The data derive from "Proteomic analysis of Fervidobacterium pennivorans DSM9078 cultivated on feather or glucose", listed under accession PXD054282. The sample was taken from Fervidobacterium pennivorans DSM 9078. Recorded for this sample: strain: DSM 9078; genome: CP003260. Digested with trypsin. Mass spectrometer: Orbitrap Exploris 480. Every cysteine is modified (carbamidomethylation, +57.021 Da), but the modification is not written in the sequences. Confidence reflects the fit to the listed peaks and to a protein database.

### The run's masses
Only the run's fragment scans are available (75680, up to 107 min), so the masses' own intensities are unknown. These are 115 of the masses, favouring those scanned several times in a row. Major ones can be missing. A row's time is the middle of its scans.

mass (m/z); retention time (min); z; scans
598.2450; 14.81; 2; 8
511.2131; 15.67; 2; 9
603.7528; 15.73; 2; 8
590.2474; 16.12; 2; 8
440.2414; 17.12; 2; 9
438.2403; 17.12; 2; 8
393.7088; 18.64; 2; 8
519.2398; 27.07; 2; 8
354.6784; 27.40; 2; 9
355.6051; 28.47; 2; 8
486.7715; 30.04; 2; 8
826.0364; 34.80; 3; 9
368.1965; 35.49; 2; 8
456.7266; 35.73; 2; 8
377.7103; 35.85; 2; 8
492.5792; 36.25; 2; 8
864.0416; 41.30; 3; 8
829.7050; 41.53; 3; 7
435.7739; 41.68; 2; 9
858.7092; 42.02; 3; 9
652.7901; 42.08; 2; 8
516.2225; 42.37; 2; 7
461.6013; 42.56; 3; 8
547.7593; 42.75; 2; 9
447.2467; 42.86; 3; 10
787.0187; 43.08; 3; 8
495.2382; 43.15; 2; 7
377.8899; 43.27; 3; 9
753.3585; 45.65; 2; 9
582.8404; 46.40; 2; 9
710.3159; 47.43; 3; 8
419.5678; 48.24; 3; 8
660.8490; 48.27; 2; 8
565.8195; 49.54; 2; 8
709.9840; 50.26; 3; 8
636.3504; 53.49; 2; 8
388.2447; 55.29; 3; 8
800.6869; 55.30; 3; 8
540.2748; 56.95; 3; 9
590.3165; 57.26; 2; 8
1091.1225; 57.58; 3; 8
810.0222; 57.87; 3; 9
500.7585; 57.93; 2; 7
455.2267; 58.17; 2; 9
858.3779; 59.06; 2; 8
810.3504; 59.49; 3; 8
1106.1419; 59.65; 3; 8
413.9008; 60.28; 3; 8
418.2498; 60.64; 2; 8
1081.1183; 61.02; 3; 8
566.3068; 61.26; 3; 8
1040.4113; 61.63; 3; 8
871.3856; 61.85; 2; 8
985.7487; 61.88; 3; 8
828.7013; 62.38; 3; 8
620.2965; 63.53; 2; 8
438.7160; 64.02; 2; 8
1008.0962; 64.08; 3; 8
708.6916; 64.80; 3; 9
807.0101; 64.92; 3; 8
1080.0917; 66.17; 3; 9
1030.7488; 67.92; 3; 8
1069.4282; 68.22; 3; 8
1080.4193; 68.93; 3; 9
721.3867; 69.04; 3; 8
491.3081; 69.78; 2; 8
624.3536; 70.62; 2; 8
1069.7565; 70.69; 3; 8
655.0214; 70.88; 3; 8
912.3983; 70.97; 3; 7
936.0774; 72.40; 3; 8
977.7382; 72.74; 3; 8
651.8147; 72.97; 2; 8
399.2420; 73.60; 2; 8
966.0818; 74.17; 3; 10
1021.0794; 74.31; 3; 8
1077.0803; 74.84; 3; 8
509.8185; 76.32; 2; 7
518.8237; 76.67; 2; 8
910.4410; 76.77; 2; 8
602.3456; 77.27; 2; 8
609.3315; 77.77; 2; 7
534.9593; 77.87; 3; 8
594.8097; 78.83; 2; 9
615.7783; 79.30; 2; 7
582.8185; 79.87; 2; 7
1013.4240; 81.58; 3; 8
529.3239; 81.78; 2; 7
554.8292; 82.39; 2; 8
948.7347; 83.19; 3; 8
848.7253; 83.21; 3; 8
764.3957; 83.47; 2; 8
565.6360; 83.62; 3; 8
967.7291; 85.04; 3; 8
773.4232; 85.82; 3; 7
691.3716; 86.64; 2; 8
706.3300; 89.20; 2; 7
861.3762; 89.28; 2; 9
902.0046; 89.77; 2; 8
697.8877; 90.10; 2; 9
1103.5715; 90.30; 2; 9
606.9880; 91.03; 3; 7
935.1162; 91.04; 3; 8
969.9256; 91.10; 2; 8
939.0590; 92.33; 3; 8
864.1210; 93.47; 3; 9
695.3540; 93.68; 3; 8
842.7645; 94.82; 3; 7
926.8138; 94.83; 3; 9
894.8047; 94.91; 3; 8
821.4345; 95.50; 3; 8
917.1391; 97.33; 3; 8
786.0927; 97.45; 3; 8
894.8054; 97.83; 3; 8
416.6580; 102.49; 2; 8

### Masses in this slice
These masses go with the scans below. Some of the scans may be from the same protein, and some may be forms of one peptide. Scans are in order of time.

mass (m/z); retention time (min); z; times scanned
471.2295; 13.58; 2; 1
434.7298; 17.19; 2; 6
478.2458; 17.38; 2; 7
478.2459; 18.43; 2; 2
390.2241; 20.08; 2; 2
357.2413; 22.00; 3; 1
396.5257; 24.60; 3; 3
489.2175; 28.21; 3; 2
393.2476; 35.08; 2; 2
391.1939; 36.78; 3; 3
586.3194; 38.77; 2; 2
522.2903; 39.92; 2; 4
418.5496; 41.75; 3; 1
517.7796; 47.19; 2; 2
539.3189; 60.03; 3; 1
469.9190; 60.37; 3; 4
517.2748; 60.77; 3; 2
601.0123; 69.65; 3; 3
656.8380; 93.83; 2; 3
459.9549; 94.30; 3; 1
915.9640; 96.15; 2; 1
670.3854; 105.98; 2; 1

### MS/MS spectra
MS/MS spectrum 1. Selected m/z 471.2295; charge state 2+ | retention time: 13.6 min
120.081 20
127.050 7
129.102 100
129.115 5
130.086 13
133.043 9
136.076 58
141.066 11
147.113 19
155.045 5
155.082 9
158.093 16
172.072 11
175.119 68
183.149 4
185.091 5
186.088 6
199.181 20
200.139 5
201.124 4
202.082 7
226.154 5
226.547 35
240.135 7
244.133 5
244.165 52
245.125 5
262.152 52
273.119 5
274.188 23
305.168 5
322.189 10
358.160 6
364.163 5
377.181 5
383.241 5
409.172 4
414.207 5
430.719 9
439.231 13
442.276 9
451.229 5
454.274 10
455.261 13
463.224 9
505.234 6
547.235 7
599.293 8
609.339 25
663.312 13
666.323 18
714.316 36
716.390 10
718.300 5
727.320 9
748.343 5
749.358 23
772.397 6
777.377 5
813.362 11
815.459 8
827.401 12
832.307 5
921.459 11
Assigned peaks:
immonium F	120.081
immonium R	129.115
y1-NH3	158.093
y1	175.119
y2	322.189
precursor-CH4SO++	439.231
y3	451.229
y5	666.323
y6-CH4SO	749.358
y6	813.362
Best match: KM[+15.9949]NTEFR (almost certain, 99%)
Source protein: ABC-type dipeptide/oligopeptide/nickel transport system, permease component (Ferpe_0612, H9UB49)

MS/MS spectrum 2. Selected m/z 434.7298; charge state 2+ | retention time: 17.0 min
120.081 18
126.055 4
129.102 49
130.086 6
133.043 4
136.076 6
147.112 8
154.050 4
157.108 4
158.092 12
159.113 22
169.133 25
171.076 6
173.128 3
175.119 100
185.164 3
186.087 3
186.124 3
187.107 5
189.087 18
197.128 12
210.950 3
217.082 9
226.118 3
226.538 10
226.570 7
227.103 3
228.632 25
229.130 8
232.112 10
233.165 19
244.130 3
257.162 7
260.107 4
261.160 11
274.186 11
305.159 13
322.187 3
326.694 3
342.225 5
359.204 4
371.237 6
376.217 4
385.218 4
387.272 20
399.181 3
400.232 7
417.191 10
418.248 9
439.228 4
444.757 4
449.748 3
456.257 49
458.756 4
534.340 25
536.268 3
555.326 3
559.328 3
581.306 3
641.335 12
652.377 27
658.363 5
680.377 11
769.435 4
Assigned peaks:
y1-H2O	157.108
y1-NH3	158.092
y1	175.119
a2	189.087
b2	217.082
y4++	228.632
y6++	326.694
y3	359.204
y4-NH3	439.228
y4	456.257
y5	555.326
y6	652.377
Best match: SEPVPPSR (highly likely, 95%)
Source protein: ABC-type dipeptide/oligopeptide/nickel transport system, permease component (Ferpe_0612, H9UB49)

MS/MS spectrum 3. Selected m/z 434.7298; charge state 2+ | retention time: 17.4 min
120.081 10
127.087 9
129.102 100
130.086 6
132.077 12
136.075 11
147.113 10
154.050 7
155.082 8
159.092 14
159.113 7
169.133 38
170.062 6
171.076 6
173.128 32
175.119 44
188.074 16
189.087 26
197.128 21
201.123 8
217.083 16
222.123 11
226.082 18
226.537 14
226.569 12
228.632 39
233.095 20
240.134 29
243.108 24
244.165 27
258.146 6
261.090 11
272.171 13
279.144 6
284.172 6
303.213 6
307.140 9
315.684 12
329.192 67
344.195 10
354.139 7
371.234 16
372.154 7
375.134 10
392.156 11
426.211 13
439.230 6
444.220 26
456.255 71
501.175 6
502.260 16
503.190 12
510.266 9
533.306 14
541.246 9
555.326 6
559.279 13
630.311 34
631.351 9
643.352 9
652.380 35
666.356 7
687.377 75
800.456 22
Same precursor as scan 2 and at about the same time. Shared peaks include that scan's b2, y1, y4, y4++, y5 and y6.
Assigned peaks:
y1	175.119
a2	189.087
b2	217.083
y4++	228.632
precursor-NH3++	426.211
y4-NH3	439.230
y4	456.255
y5	555.326
y6	652.380
Best match: SEPVPPSR (almost certain, 98%)
Source protein: ABC-type dipeptide/oligopeptide/nickel transport system, permease component (Ferpe_0612, H9UB49)

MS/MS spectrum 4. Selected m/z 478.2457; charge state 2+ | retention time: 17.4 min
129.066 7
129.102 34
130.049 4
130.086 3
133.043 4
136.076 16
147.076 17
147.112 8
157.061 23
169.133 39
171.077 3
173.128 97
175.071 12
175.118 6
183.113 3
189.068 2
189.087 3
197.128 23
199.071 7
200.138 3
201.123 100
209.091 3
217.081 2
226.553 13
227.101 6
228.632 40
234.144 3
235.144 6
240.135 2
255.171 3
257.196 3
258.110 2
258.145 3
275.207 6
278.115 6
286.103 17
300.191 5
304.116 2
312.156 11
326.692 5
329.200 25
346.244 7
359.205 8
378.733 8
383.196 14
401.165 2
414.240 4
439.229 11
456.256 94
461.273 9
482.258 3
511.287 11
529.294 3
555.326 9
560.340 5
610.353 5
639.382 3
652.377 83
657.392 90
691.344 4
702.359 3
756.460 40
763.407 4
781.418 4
Compared with scan 2, this peptide measures about 87.03 Da heavier. The peaks in common include that scan's y1, y3, y4, y4++, y5, y6 and y6++. Shifted by that mass: scan 2's b2 to 304.116 (b3 here).
Assigned peaks:
a2	147.076
b2-H2O	157.061
b2	175.071
y1	175.118
y4++	228.632
b3-H2O	286.103
b3	304.116
y6++	326.692
y3	359.205
b4	401.165
y4-NH3	439.229
y4	456.256
y5	555.326
y6	652.377
y7-H2O	763.407
y7	781.418
Best match: SSEPVPPSR (almost certain, 99%)
Source protein: ABC-type dipeptide/oligopeptide/nickel transport system, permease component (Ferpe_0612, H9UB49)

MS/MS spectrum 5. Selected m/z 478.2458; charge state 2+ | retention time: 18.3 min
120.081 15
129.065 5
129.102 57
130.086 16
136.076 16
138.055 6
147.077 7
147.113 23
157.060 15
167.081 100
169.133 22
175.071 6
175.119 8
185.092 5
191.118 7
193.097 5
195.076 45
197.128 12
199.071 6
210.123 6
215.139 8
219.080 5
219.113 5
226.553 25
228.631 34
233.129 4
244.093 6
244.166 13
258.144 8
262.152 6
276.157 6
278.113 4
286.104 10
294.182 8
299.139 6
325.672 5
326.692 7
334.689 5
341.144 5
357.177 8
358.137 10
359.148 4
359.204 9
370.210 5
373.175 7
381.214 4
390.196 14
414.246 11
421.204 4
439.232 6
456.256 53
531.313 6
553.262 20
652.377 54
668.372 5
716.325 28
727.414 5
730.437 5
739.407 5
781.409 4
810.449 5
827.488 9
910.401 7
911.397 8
The same precursor as scan 4. Recurring here: scan 4's b2, y1, y3, y4, y4++, y6 and y6++.
Assigned peaks:
a2	147.077
b2-H2O	157.060
b2	175.071
y1	175.119
y4++	228.631
y2	262.152
b3-H2O	286.104
internal-PVP	294.182
y6++	326.692
y3	359.204
internal-VPPS	381.214
y4-NH3	439.232
y4	456.256
y6	652.377
Best match: SSEPVPPSR (almost certain, 99%)
Source protein: ABC-type dipeptide/oligopeptide/nickel transport system, permease component (Ferpe_0612, H9UB49)

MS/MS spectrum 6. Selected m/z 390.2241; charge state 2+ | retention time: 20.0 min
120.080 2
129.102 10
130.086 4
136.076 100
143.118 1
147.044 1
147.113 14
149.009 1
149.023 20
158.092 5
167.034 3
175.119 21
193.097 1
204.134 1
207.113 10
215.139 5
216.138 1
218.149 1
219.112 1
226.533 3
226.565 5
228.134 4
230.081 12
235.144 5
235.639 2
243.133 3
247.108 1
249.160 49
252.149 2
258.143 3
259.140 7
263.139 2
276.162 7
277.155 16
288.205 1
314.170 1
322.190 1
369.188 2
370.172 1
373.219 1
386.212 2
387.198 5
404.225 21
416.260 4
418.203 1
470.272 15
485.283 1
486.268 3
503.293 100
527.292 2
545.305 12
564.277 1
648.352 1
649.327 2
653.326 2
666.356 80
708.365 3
Assigned peaks:
immonium Y	136.076
y1-NH3	158.092
y1	175.119
internal-VAG	228.134
internal-YV-CO	235.144
a2	249.160
y5++	252.149
b2-H2O	259.140
internal-YV	263.139
b2	277.155
y4-H2O	386.212
y4-NH3	387.198
y4	404.225
y5-H2O	485.283
b5-H2O	486.268
y5	503.293
y6-H2O	648.352
y6-NH3	649.327
y6	666.356
Best match: LYVAGTR (almost certain, 99%)
Source protein: Uncharacterized protein (Ferpe_1313, H9UCZ7)

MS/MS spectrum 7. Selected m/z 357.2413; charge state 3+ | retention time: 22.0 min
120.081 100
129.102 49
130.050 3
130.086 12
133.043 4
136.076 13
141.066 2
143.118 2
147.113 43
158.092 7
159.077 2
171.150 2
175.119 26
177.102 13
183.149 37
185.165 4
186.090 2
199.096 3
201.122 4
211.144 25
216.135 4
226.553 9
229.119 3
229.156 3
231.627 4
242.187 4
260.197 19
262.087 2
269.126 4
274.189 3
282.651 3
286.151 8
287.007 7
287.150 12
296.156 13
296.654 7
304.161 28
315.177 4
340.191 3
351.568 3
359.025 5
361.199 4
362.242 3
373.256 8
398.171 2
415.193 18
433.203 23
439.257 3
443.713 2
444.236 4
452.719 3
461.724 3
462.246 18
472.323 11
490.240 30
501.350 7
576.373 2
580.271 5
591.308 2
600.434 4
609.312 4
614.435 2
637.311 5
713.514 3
Assigned peaks:
y1-NH3	158.092
y1	175.119
b2-NH3	211.144
y2	274.189
precursor-NH3+++	351.568
y3	373.256
b4-NH3	439.257
y4	501.350
y5	614.435
Best match: KVEVIKVVR (highly likely, 90%)
Source protein: Large ribosomal subunit protein bL12 (rplL, H9UF10)
Probably co-isolated: FRGEFEER (3+), giving y2 304.161, b3 361.199, y3 433.203, b4 490.240, y4 580.271, b5 637.311

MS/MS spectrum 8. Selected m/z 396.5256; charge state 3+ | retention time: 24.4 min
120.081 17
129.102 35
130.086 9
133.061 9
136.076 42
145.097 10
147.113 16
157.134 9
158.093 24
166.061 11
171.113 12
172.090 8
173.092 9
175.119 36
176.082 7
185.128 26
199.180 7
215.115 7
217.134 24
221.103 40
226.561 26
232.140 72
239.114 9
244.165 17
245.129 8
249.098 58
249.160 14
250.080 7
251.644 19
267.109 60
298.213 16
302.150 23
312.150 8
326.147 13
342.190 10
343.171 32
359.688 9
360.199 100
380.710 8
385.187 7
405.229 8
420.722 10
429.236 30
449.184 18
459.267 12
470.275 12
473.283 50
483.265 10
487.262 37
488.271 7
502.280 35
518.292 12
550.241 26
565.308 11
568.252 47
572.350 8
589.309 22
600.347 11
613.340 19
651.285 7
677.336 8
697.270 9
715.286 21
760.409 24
Assigned peaks:
immonium F	120.081
y1-NH3	158.093
y3-NH3++	172.090
y1	175.119
y2-NH3	215.115
internal-PF-CO	217.134
y2	232.140
a2	239.114
internal-PF	245.129
b2-H2O	249.098
b2	267.109
y5-NH3++	302.150
y3-H2O	342.190
y3-NH3	343.171
y3	360.199
internal-PFGM[+15.9949]	449.184
y4	473.283
b5-H2O	550.241
b5	568.252
y6-CH4SO	613.340
b6-CH4SO	651.285
y6	677.336
b6-H2O	697.270
b6	715.286
y7-CH4SO	760.409
Best match: EHPFGM[+15.9949]IQGR (almost certain, 99%)
Source protein: ABC-type dipeptide/oligopeptide/nickel transport system, permease component (Ferpe_0612, H9UB49)
Probably co-isolated: RASTAISPMVR (3+), giving y3 405.229, b5 487.262, y4 502.280, y5 589.309, b6 600.347

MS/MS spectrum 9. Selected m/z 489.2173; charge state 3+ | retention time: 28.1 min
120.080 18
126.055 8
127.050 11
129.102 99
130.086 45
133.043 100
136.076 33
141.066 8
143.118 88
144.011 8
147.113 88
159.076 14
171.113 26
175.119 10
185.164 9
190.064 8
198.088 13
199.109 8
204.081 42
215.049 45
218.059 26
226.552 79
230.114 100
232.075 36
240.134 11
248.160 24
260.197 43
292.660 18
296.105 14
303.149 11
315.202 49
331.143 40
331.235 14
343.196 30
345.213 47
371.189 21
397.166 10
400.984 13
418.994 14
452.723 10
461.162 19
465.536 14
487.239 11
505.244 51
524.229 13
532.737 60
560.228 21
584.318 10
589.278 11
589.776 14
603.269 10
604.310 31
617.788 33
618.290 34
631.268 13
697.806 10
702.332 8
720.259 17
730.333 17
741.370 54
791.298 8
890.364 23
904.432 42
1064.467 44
Assigned peaks:
y1-H2O	129.102
y1-NH3	130.086
immonium C(cam)	133.043
immonium Y	136.076
y1	147.113
a2	204.081
b2	232.075
y2	248.160
internal-CGI	331.143
y3	345.213
y6++	371.189
internal-HVC	397.166
y7++	452.723
internal-CYH	461.162
y11+++	465.536
y4-H2O	487.239
y4	505.244
y8++	532.737
internal-CYHV	560.228
y9++	589.278
y9++ 13C	589.776
y5	604.310
y10++	617.788
y10++ 13C	618.290
y11++	697.806
y6	741.370
y7	904.432
y8	1064.467
Best match: ACGICYHVCPTK (almost certain, 99%)
Source protein: 4Fe-4S ferredoxin-type domain-containing protein (Ferpe_1632, H9UDU8)

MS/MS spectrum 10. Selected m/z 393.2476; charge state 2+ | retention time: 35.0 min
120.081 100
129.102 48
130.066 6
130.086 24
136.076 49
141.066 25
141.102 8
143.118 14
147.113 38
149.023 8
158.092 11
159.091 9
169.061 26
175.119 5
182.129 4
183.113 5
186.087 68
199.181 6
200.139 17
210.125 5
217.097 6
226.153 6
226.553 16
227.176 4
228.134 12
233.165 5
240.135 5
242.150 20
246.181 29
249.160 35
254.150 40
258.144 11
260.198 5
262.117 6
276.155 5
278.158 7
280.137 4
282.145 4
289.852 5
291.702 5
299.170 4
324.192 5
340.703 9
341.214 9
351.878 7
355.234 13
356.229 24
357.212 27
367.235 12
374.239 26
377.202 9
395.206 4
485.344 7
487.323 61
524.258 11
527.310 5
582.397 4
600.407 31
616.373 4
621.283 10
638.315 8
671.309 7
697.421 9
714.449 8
Assigned peaks:
y1-H2O	129.102
y1-NH3	130.086
y1	147.113
a2	158.092
b2-NH3	169.061
b2	186.087
y2	246.181
b3-NH3	282.145
b3	299.170
internal-ILQ	355.234
y3-H2O	356.229
y3-NH3	357.212
y3	374.239
y4	487.323
y5	600.407
y6-NH3	697.421
y6	714.449
Best match: ANILQVK (almost certain, 99%)
Source protein: ABC-type dipeptide/oligopeptide/nickel transport system, permease component (Ferpe_0612, H9UB49)

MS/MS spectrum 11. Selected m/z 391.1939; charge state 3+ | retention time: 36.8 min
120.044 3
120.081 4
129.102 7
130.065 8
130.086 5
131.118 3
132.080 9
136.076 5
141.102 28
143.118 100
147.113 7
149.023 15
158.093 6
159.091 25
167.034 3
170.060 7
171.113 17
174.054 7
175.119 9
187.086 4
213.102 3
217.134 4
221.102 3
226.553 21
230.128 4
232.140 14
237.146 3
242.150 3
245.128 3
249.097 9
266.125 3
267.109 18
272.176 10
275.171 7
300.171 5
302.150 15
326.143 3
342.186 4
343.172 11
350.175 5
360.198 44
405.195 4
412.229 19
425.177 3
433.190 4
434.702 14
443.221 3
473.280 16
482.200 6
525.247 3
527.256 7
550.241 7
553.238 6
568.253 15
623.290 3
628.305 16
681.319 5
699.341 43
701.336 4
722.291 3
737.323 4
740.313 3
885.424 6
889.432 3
Relative to scan 8, this peptide measures about 16.00 Da lighter. Recurring here: that scan's b2, b5, y1, y2, y3 and y4.
Assigned peaks:
immonium F	120.081
y1-NH3	158.093
y1	175.119
y2	232.140
y4++	237.146
b2-H2O	249.097
b2	267.109
internal-PFG	302.150
y3-H2O	342.186
y3-NH3	343.172
y3	360.198
internal-PFGM	433.190
y4	473.280
b5-H2O	550.241
b5	568.253
Best match: EHPFGMIQGR (almost certain, 99%)
Source protein: ABC-type dipeptide/oligopeptide/nickel transport system, permease component (Ferpe_0612, H9UB49)

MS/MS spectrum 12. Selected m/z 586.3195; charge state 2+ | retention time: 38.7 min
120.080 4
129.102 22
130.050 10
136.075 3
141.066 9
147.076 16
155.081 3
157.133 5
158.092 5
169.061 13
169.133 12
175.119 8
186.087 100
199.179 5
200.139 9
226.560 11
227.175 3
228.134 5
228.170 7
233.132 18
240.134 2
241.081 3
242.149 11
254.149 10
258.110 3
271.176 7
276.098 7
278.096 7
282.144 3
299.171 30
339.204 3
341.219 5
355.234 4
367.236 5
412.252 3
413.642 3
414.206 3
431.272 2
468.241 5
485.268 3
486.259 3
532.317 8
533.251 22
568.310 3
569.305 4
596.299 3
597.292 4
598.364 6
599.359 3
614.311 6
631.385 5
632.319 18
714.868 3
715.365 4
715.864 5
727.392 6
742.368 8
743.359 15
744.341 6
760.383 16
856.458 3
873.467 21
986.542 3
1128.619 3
Compared with scan 10, this peptide measures about 386.14 Da heavier. The peaks in common include that scan's b2 and b3. Moved by the same mass: that scan's y1 to 533.251 (y4 here), y2 to 632.319 (y5 here), y3 to 760.383 (y6 here), y4 to 873.467 (y7 here), y5 to 986.542 (y8 here).
Assigned peaks:
y1-NH3	130.050
y1	147.076
a2	158.092
b2-NH3	169.061
b2	186.087
internal-IL-CO	199.179
internal-NI-CO	200.139
internal-IL	227.175
internal-NI	228.134
internal-VK	228.170
internal-LQ	242.149
y2-H2O	258.110
a3	271.176
b3-NH3	282.144
b3	299.171
internal-NIL	341.219
internal-ILQ	355.234
b4	412.252
y8-NH3++	485.268
internal-VKEE	486.259
y4	533.251
y5-H2O	614.311
y5	632.319
y6-H2O	742.368
y6-NH3	743.359
y6	760.383
y7	873.467
y8	986.542
Best match: ANILQVKEEQ (almost certain, 99%)
Source protein: ABC-type dipeptide/oligopeptide/nickel transport system, permease component (Ferpe_0612, H9UB49)

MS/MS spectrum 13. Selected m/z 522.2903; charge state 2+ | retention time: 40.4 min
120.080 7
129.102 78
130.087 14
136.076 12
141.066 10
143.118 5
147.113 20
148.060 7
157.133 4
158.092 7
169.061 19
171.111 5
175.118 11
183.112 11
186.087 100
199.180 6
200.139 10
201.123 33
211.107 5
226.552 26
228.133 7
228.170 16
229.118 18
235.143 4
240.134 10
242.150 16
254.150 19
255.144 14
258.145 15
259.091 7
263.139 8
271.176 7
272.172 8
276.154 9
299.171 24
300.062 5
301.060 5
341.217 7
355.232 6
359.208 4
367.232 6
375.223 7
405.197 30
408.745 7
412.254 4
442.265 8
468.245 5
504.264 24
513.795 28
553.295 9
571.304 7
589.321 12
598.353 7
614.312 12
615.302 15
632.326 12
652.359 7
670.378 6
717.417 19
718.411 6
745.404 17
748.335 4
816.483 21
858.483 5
Relative to scan 12, this peptide measures about 128.06 Da lighter. The peaks in common include that scan's b2, b3 and b4. Moved by the same mass: scan 12's y4 to 405.197 (y3 here), y5 to 504.264 (y4 here), y6 to 632.326 (y5 here), y7 to 745.404 (y6 here), y8 to 858.483 (y7 here).
Assigned peaks:
y1	148.060
a2	158.092
b2-NH3	169.061
b2	186.087
y2-H2O	259.091
a3	271.176
b3	299.171
internal-NIL	341.217
internal-ILQ	355.232
y3	405.197
b4	412.254
y4	504.264
y5-H2O	614.312
y5-NH3	615.302
y5	632.326
y6	745.404
y7	858.483
Best match: ANILQVKEE (almost certain, 99%)
Source protein: ABC-type dipeptide/oligopeptide/nickel transport system, permease component (Ferpe_0612, H9UB49)

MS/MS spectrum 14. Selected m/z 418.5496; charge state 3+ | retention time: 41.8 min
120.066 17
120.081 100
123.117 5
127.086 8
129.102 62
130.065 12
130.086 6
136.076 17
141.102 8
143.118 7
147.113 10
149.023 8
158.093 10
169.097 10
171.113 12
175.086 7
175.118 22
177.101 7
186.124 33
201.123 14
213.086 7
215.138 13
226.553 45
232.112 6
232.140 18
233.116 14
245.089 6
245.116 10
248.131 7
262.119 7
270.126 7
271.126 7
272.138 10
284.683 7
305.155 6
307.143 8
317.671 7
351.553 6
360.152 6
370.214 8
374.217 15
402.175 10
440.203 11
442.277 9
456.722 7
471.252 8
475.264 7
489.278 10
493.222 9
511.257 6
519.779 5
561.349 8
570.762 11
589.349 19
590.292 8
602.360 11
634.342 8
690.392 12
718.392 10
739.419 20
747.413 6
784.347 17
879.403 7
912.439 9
Assigned peaks:
y1-H2O	129.102
y1-NH3	130.086
immonium Y	136.076
y1	147.113
a2	201.123
y2	307.143
y6++	456.722
y3	493.222
y5	784.347
y6	912.439
Best match: VEIKYQWCK (highly likely, 90%)
Source protein: 4Fe-4S ferredoxin-type domain-containing protein (Ferpe_1632, H9UDU8)

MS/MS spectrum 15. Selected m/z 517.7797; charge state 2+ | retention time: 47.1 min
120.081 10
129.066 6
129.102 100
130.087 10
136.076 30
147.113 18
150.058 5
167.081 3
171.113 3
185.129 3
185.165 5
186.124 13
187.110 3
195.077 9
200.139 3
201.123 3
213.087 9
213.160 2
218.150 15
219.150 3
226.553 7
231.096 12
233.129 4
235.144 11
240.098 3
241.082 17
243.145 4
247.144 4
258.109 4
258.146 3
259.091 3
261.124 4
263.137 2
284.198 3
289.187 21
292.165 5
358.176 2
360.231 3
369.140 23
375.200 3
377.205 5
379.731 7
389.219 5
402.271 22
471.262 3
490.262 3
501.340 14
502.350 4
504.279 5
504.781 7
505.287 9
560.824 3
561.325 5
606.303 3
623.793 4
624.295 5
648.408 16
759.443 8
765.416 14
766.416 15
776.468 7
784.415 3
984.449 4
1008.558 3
Assigned peaks:
immonium F	120.081
y1-H2O	129.102
y1-NH3	130.087
y1	147.113
y2-H2O	200.139
y2-NH3	201.123
y2	218.150
a2	231.096
b2-H2O	241.082
b2	259.091
internal-VLA	284.198
y3	289.187
internal-FVL	360.231
b3-H2O	369.140
internal-QFV	375.200
y4	402.271
y5	501.340
y6	648.408
y7-NH3	759.443
y7	776.468
Best match: EEQFVLAAK (almost certain, 99%)
Source protein: ABC-type dipeptide/oligopeptide/nickel transport system, permease component (Ferpe_0612, H9UB49)

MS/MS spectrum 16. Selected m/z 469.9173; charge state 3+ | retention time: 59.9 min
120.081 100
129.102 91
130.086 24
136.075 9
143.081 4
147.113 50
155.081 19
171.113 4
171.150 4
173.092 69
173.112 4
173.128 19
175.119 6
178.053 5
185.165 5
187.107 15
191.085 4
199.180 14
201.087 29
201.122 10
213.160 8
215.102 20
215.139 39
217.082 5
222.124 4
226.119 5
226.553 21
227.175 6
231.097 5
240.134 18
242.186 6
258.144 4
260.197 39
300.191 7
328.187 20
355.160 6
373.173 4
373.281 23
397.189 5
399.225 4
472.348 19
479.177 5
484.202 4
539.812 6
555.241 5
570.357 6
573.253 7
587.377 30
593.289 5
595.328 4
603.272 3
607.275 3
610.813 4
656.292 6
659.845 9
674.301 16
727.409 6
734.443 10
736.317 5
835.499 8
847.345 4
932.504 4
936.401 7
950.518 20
Assigned peaks:
immonium F	120.081
y1-H2O	129.102
y1-NH3	130.086
y1	147.113
a2	173.092
internal-VL-CO	185.165
internal-DV-CO	187.107
internal-LL-CO	199.180
b2	201.087
internal-VL	213.160
internal-DV	215.102
internal-DT	217.082
internal-LL	227.175
internal-EK-H2O	240.134
y2-H2O	242.186
internal-EK	258.144
y2	260.197
internal-DVL	328.187
internal-EKD-H2O	355.160
internal-EKD	373.173
y3	373.281
y4	472.348
internal-DTFD	479.177
y9++	539.812
b5-H2O	555.241
y5-NH3	570.357
b5	573.253
y5	587.377
y10-H2O++	595.328
b6-H2O	656.292
y11-H2O++	659.845
b6	674.301
y6	734.443
y7	835.499
y8-H2O	932.504
b8	936.401
y8	950.518
Best match: AEEKDTFDVLLK (almost certain, 99%)
Source protein: Large ribosomal subunit protein bL12 (rplL, H9UF10)

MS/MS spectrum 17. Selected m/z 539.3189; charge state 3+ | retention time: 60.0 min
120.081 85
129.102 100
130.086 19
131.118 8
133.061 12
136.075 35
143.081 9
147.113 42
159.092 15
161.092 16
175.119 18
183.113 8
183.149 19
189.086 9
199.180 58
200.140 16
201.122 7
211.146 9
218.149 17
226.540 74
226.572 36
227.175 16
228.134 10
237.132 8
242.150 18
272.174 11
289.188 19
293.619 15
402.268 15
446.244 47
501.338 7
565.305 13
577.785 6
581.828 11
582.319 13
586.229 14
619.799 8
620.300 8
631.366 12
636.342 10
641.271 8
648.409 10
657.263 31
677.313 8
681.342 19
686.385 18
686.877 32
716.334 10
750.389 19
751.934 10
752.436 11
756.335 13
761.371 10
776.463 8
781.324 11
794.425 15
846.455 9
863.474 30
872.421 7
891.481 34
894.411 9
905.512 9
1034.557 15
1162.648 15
Compared with scan 15, the neutral mass is about 581.39 Da heavier. The peaks in common include that scan's y1, y2, y3, y4, y5, y6 and y7.
Assigned peaks:
immonium F	120.081
y1-H2O	129.102
y1-NH3	130.086
y1	147.113
a2	199.180
y2-H2O	200.140
y2-NH3	201.122
y2	218.149
b2	227.175
y3	289.188
y4	402.268
y5	501.338
y10++	581.828
y11++	631.366
y6	648.409
y12-H2O++	686.385
y12-NH3++	686.877
y13++	751.934
y13++ 13C	752.436
y7	776.463
y8	905.512
y9	1034.557
y10	1162.648
Best match: ILQVKEEQFVLAAK (almost certain, 99%)
Source protein: ABC-type dipeptide/oligopeptide/nickel transport system, permease component (Ferpe_0612, H9UB49)

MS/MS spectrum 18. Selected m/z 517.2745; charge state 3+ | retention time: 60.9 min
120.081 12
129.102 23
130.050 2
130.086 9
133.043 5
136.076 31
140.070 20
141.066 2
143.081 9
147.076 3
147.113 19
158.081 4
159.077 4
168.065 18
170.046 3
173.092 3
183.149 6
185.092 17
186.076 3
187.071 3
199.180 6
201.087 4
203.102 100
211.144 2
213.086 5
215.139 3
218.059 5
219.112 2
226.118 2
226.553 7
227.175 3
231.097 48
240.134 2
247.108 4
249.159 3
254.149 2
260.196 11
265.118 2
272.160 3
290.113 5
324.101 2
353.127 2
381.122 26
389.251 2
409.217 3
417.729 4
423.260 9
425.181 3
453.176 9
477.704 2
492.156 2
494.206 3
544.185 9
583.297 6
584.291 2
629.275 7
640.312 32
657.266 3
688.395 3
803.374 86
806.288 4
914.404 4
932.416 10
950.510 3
Compared with scan 16, the neutral mass is about 142.07 Da heavier. The peaks in common include scan 16's y1, y2 and y8.
Assigned peaks:
immonium F	120.081
y1-H2O	129.102
y1-NH3	130.086
b2	143.081
y1	147.113
y2	260.196
y8	950.510
Best match: AAAEEKDTFDVLLK (about even, 55%)
Source protein: Large ribosomal subunit protein bL12 (rplL, H9UF10), if the peptide is right

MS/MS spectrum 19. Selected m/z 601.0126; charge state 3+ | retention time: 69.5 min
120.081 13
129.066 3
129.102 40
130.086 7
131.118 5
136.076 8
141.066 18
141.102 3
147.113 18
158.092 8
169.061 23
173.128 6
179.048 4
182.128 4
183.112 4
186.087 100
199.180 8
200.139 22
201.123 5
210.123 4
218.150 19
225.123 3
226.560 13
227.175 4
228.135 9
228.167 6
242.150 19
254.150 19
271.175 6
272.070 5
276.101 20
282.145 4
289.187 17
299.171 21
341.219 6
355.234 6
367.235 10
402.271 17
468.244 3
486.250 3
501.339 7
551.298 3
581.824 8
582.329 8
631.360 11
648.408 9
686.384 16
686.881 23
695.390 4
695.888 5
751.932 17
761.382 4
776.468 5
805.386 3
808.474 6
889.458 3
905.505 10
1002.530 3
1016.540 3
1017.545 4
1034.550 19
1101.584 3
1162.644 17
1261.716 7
Compared with scan 17, this peptide measures about 185.08 Da heavier. The peaks in common include that scan's y6, y7, y8, y9, y10, y10++, y11++ and y13++.
Assigned peaks:
immonium F	120.081
y1-H2O	129.102
y1-NH3	130.086
y1	147.113
a2	158.092
b2-NH3	169.061
b2	186.087
internal-IL-CO	199.180
y2-H2O	200.139
y2-NH3	201.123
y2	218.150
internal-IL	227.175
internal-NI	228.135
internal-LQ	242.150
a3	271.175
b3-NH3	282.145
y3	289.187
b3	299.171
internal-NIL	341.219
internal-ILQ	355.234
y4	402.271
y5	501.339
y10++	581.824
y10++ 13C	582.329
y11++	631.360
y6	648.408
y12-H2O++	686.384
y12-NH3++	686.881
y12++	695.390
y12++ 13C	695.888
y13++	751.932
y7	776.468
y14++	808.474
y8	905.505
y9-H2O	1016.540
y9-H2O 13C	1017.545
y9	1034.550
y10	1162.644
y11	1261.716
Best match: ANILQVKEEQFVLAAK (almost certain, 99%)
Source protein: ABC-type dipeptide/oligopeptide/nickel transport system, permease component (Ferpe_0612, H9UB49)

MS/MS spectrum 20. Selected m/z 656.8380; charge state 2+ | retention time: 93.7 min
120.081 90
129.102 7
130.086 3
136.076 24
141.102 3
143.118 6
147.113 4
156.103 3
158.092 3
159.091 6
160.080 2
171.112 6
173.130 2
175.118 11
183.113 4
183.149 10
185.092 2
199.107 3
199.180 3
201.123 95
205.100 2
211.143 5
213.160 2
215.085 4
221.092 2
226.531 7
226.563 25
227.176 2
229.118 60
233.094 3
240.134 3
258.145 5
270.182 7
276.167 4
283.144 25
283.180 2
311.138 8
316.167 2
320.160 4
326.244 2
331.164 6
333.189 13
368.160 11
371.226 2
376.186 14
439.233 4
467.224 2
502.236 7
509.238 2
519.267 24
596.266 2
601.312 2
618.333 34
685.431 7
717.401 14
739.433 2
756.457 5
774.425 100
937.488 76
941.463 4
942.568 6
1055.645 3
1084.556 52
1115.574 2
Assigned peaks:
immonium F	120.081
immonium Y	136.076
y1-NH3	158.092
immonium W	159.091
y1	175.118
a2	201.123
internal-YG	221.092
b2	229.118
y2	276.167
internal-FY-CO	283.144
internal-FY	311.138
internal-YGV	320.160
y3	333.189
internal-FYG	368.160
b3	376.186
y4-NH3	502.236
y4	519.267
b5	596.266
y5-NH3	601.312
y5	618.333
y6	717.401
y7	774.425
y8	937.488
y9	1084.556
Best match: DIFYGVVWGTR (almost certain, 99%)
Source protein: ABC-type dipeptide/oligopeptide/nickel transport system, permease component (Ferpe_0612, H9UB49)

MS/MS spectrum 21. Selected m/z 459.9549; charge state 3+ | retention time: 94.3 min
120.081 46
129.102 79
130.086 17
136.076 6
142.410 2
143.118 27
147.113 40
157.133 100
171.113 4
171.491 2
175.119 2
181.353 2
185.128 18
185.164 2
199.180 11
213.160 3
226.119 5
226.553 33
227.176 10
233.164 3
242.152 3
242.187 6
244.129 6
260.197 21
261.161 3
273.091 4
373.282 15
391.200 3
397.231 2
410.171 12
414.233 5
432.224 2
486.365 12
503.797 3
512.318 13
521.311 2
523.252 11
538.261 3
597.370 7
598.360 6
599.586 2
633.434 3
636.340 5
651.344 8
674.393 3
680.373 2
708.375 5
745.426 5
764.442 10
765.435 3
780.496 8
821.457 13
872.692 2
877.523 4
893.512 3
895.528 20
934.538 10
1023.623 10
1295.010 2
Assigned peaks:
immonium F	120.081
y1-H2O	129.102
y1-NH3	130.086
internal-LG-CO	143.118
y1	147.113
a2	157.133
internal-LG	171.113
b2	185.128
internal-II-CO	199.180
internal-II	227.176
b5-H2O++	233.164
b3	242.152
y2-H2O	242.187
internal-KD	244.129
y2	260.197
internal-FI	261.161
y3	373.282
internal-KDF	391.200
internal-DFF	410.171
internal-GIKD	414.233
y4	486.365
y8-NH3++	503.797
y8++	512.318
internal-FFII	521.311
internal-DFFI	523.252
y10++	597.370
b6	598.360
y5	633.434
b7	745.426
y6	780.496
y7-H2O	877.523
y7	895.528
y8	1023.623
Best match: ALGIKDFFIIIK (almost certain, 99%)
Source protein: ABC-type dipeptide/oligopeptide/nickel transport system, permease component (Ferpe_0612, H9UB49)

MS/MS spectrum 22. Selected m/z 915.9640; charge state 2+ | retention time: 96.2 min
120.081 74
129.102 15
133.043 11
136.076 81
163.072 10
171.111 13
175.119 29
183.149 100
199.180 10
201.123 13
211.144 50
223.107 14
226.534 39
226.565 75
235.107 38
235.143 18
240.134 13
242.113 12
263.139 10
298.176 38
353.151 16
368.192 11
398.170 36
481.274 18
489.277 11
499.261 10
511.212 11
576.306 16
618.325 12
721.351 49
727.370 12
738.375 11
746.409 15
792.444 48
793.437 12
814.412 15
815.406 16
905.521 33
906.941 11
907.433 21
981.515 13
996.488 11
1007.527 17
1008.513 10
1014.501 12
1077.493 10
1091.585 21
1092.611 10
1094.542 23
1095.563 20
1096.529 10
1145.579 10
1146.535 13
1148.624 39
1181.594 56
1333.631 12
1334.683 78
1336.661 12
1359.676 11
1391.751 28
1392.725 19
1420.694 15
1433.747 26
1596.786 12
Assigned peaks:
immonium Y	136.076
y1	175.119
b2	235.107
b3	398.170
y7	792.444
y8	905.521
precursor-H2O++	906.941
precursor-NH3++	907.433
y9	1091.585
b10	1096.529
y10	1148.624
y12	1334.683
y13	1433.747
y14	1596.786
Best match: YAYVGEGWIGNLGLYR (almost certain, 99%)
Source protein: Uncharacterized protein (Ferpe_1313, H9UCZ7)

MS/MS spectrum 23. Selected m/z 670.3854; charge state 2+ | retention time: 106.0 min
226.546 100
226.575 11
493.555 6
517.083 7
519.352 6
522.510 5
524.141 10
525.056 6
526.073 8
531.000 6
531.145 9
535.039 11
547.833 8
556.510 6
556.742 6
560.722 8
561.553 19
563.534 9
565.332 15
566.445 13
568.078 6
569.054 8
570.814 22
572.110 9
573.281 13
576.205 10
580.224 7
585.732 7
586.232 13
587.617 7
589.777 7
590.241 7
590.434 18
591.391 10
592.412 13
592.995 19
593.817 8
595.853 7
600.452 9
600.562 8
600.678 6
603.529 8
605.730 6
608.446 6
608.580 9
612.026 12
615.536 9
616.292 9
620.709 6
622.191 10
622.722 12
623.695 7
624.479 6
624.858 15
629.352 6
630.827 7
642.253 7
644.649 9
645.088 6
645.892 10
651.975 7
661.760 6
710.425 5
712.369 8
Assigned peaks: -
Best match: no peptide assigned

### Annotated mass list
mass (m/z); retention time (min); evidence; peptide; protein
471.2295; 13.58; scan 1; KM[+15.9949]NTEFR; ABC-type dipeptide/oligopeptide/nickel transport system, permease component (H9UB49)
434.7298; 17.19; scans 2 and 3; SEPVPPSR; ABC-type dipeptide/oligopeptide/nickel transport system, permease component (H9UB49)
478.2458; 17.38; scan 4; SSEPVPPSR; ABC-type dipeptide/oligopeptide/nickel transport system, permease component (H9UB49)
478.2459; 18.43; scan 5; SSEPVPPSR; ABC-type dipeptide/oligopeptide/nickel transport system, permease component (H9UB49)
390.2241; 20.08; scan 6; LYVAGTR; Uncharacterized protein (H9UCZ7)
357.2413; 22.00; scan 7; KVEVIKVVR; rplL
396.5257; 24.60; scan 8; EHPFGM[+15.9949]IQGR; ABC-type dipeptide/oligopeptide/nickel transport system, permease component (H9UB49)
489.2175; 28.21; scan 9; ACGICYHVCPTK; 4Fe-4S ferredoxin-type domain-containing protein (H9UDU8)
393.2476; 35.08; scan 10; ANILQVK; ABC-type dipeptide/oligopeptide/nickel transport system, permease component (H9UB49)
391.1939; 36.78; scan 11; EHPFGMIQGR; ABC-type dipeptide/oligopeptide/nickel transport system, permease component (H9UB49)
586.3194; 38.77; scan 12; ANILQVKEEQ; ABC-type dipeptide/oligopeptide/nickel transport system, permease component (H9UB49)
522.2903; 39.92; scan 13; ANILQVKEE; ABC-type dipeptide/oligopeptide/nickel transport system, permease component (H9UB49)
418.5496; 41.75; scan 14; VEIKYQWCK; 4Fe-4S ferredoxin-type domain-containing protein (H9UDU8)
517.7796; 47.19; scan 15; EEQFVLAAK; ABC-type dipeptide/oligopeptide/nickel transport system, permease component (H9UB49)
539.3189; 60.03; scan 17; ILQVKEEQFVLAAK; ABC-type dipeptide/oligopeptide/nickel transport system, permease component (H9UB49)
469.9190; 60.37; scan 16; AEEKDTFDVLLK; rplL
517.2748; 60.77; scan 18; AAAEEKDTFDVLLK (uncertain); rplL, if the peptide is right
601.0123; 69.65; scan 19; ANILQVKEEQFVLAAK; ABC-type dipeptide/oligopeptide/nickel transport system, permease component (H9UB49)
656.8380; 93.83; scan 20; DIFYGVVWGTR; ABC-type dipeptide/oligopeptide/nickel transport system, permease component (H9UB49)
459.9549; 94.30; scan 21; ALGIKDFFIIIK; ABC-type dipeptide/oligopeptide/nickel transport system, permease component (H9UB49)
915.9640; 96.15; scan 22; YAYVGEGWIGNLGLYR; Uncharacterized protein (H9UCZ7)
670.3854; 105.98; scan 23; unknown; -

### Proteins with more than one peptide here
- Scans 1, 2, 3, 4, 5, 8, 10, 11, 12, 13, 15, 17, 19, 20 and 21: 12 peptides of ABC-type dipeptide/oligopeptide/nickel transport system, permease component (Ferpe_0612, H9UB49). These scans cover residues 9-15, 77-106 and 189-216 of its 313 residues.
- Scans 6 and 22: 2 peptides of Uncharacterized protein (Ferpe_1313, H9UCZ7). These scans cover residues 589-595 and 740-755 of its 813 residues.
- Scans 7 and 16: 2 peptides of Large ribosomal subunit protein bL12 (rplL, H9UF10). These scans cover residues 54-65 and 71-79 of its 129 residues. Scan 18 may belong here too.
- Scans 9 and 14: 2 peptides of 4Fe-4S ferredoxin-type domain-containing protein (Ferpe_1632, H9UDU8). These scans cover residues 8-28 of its 77 residues.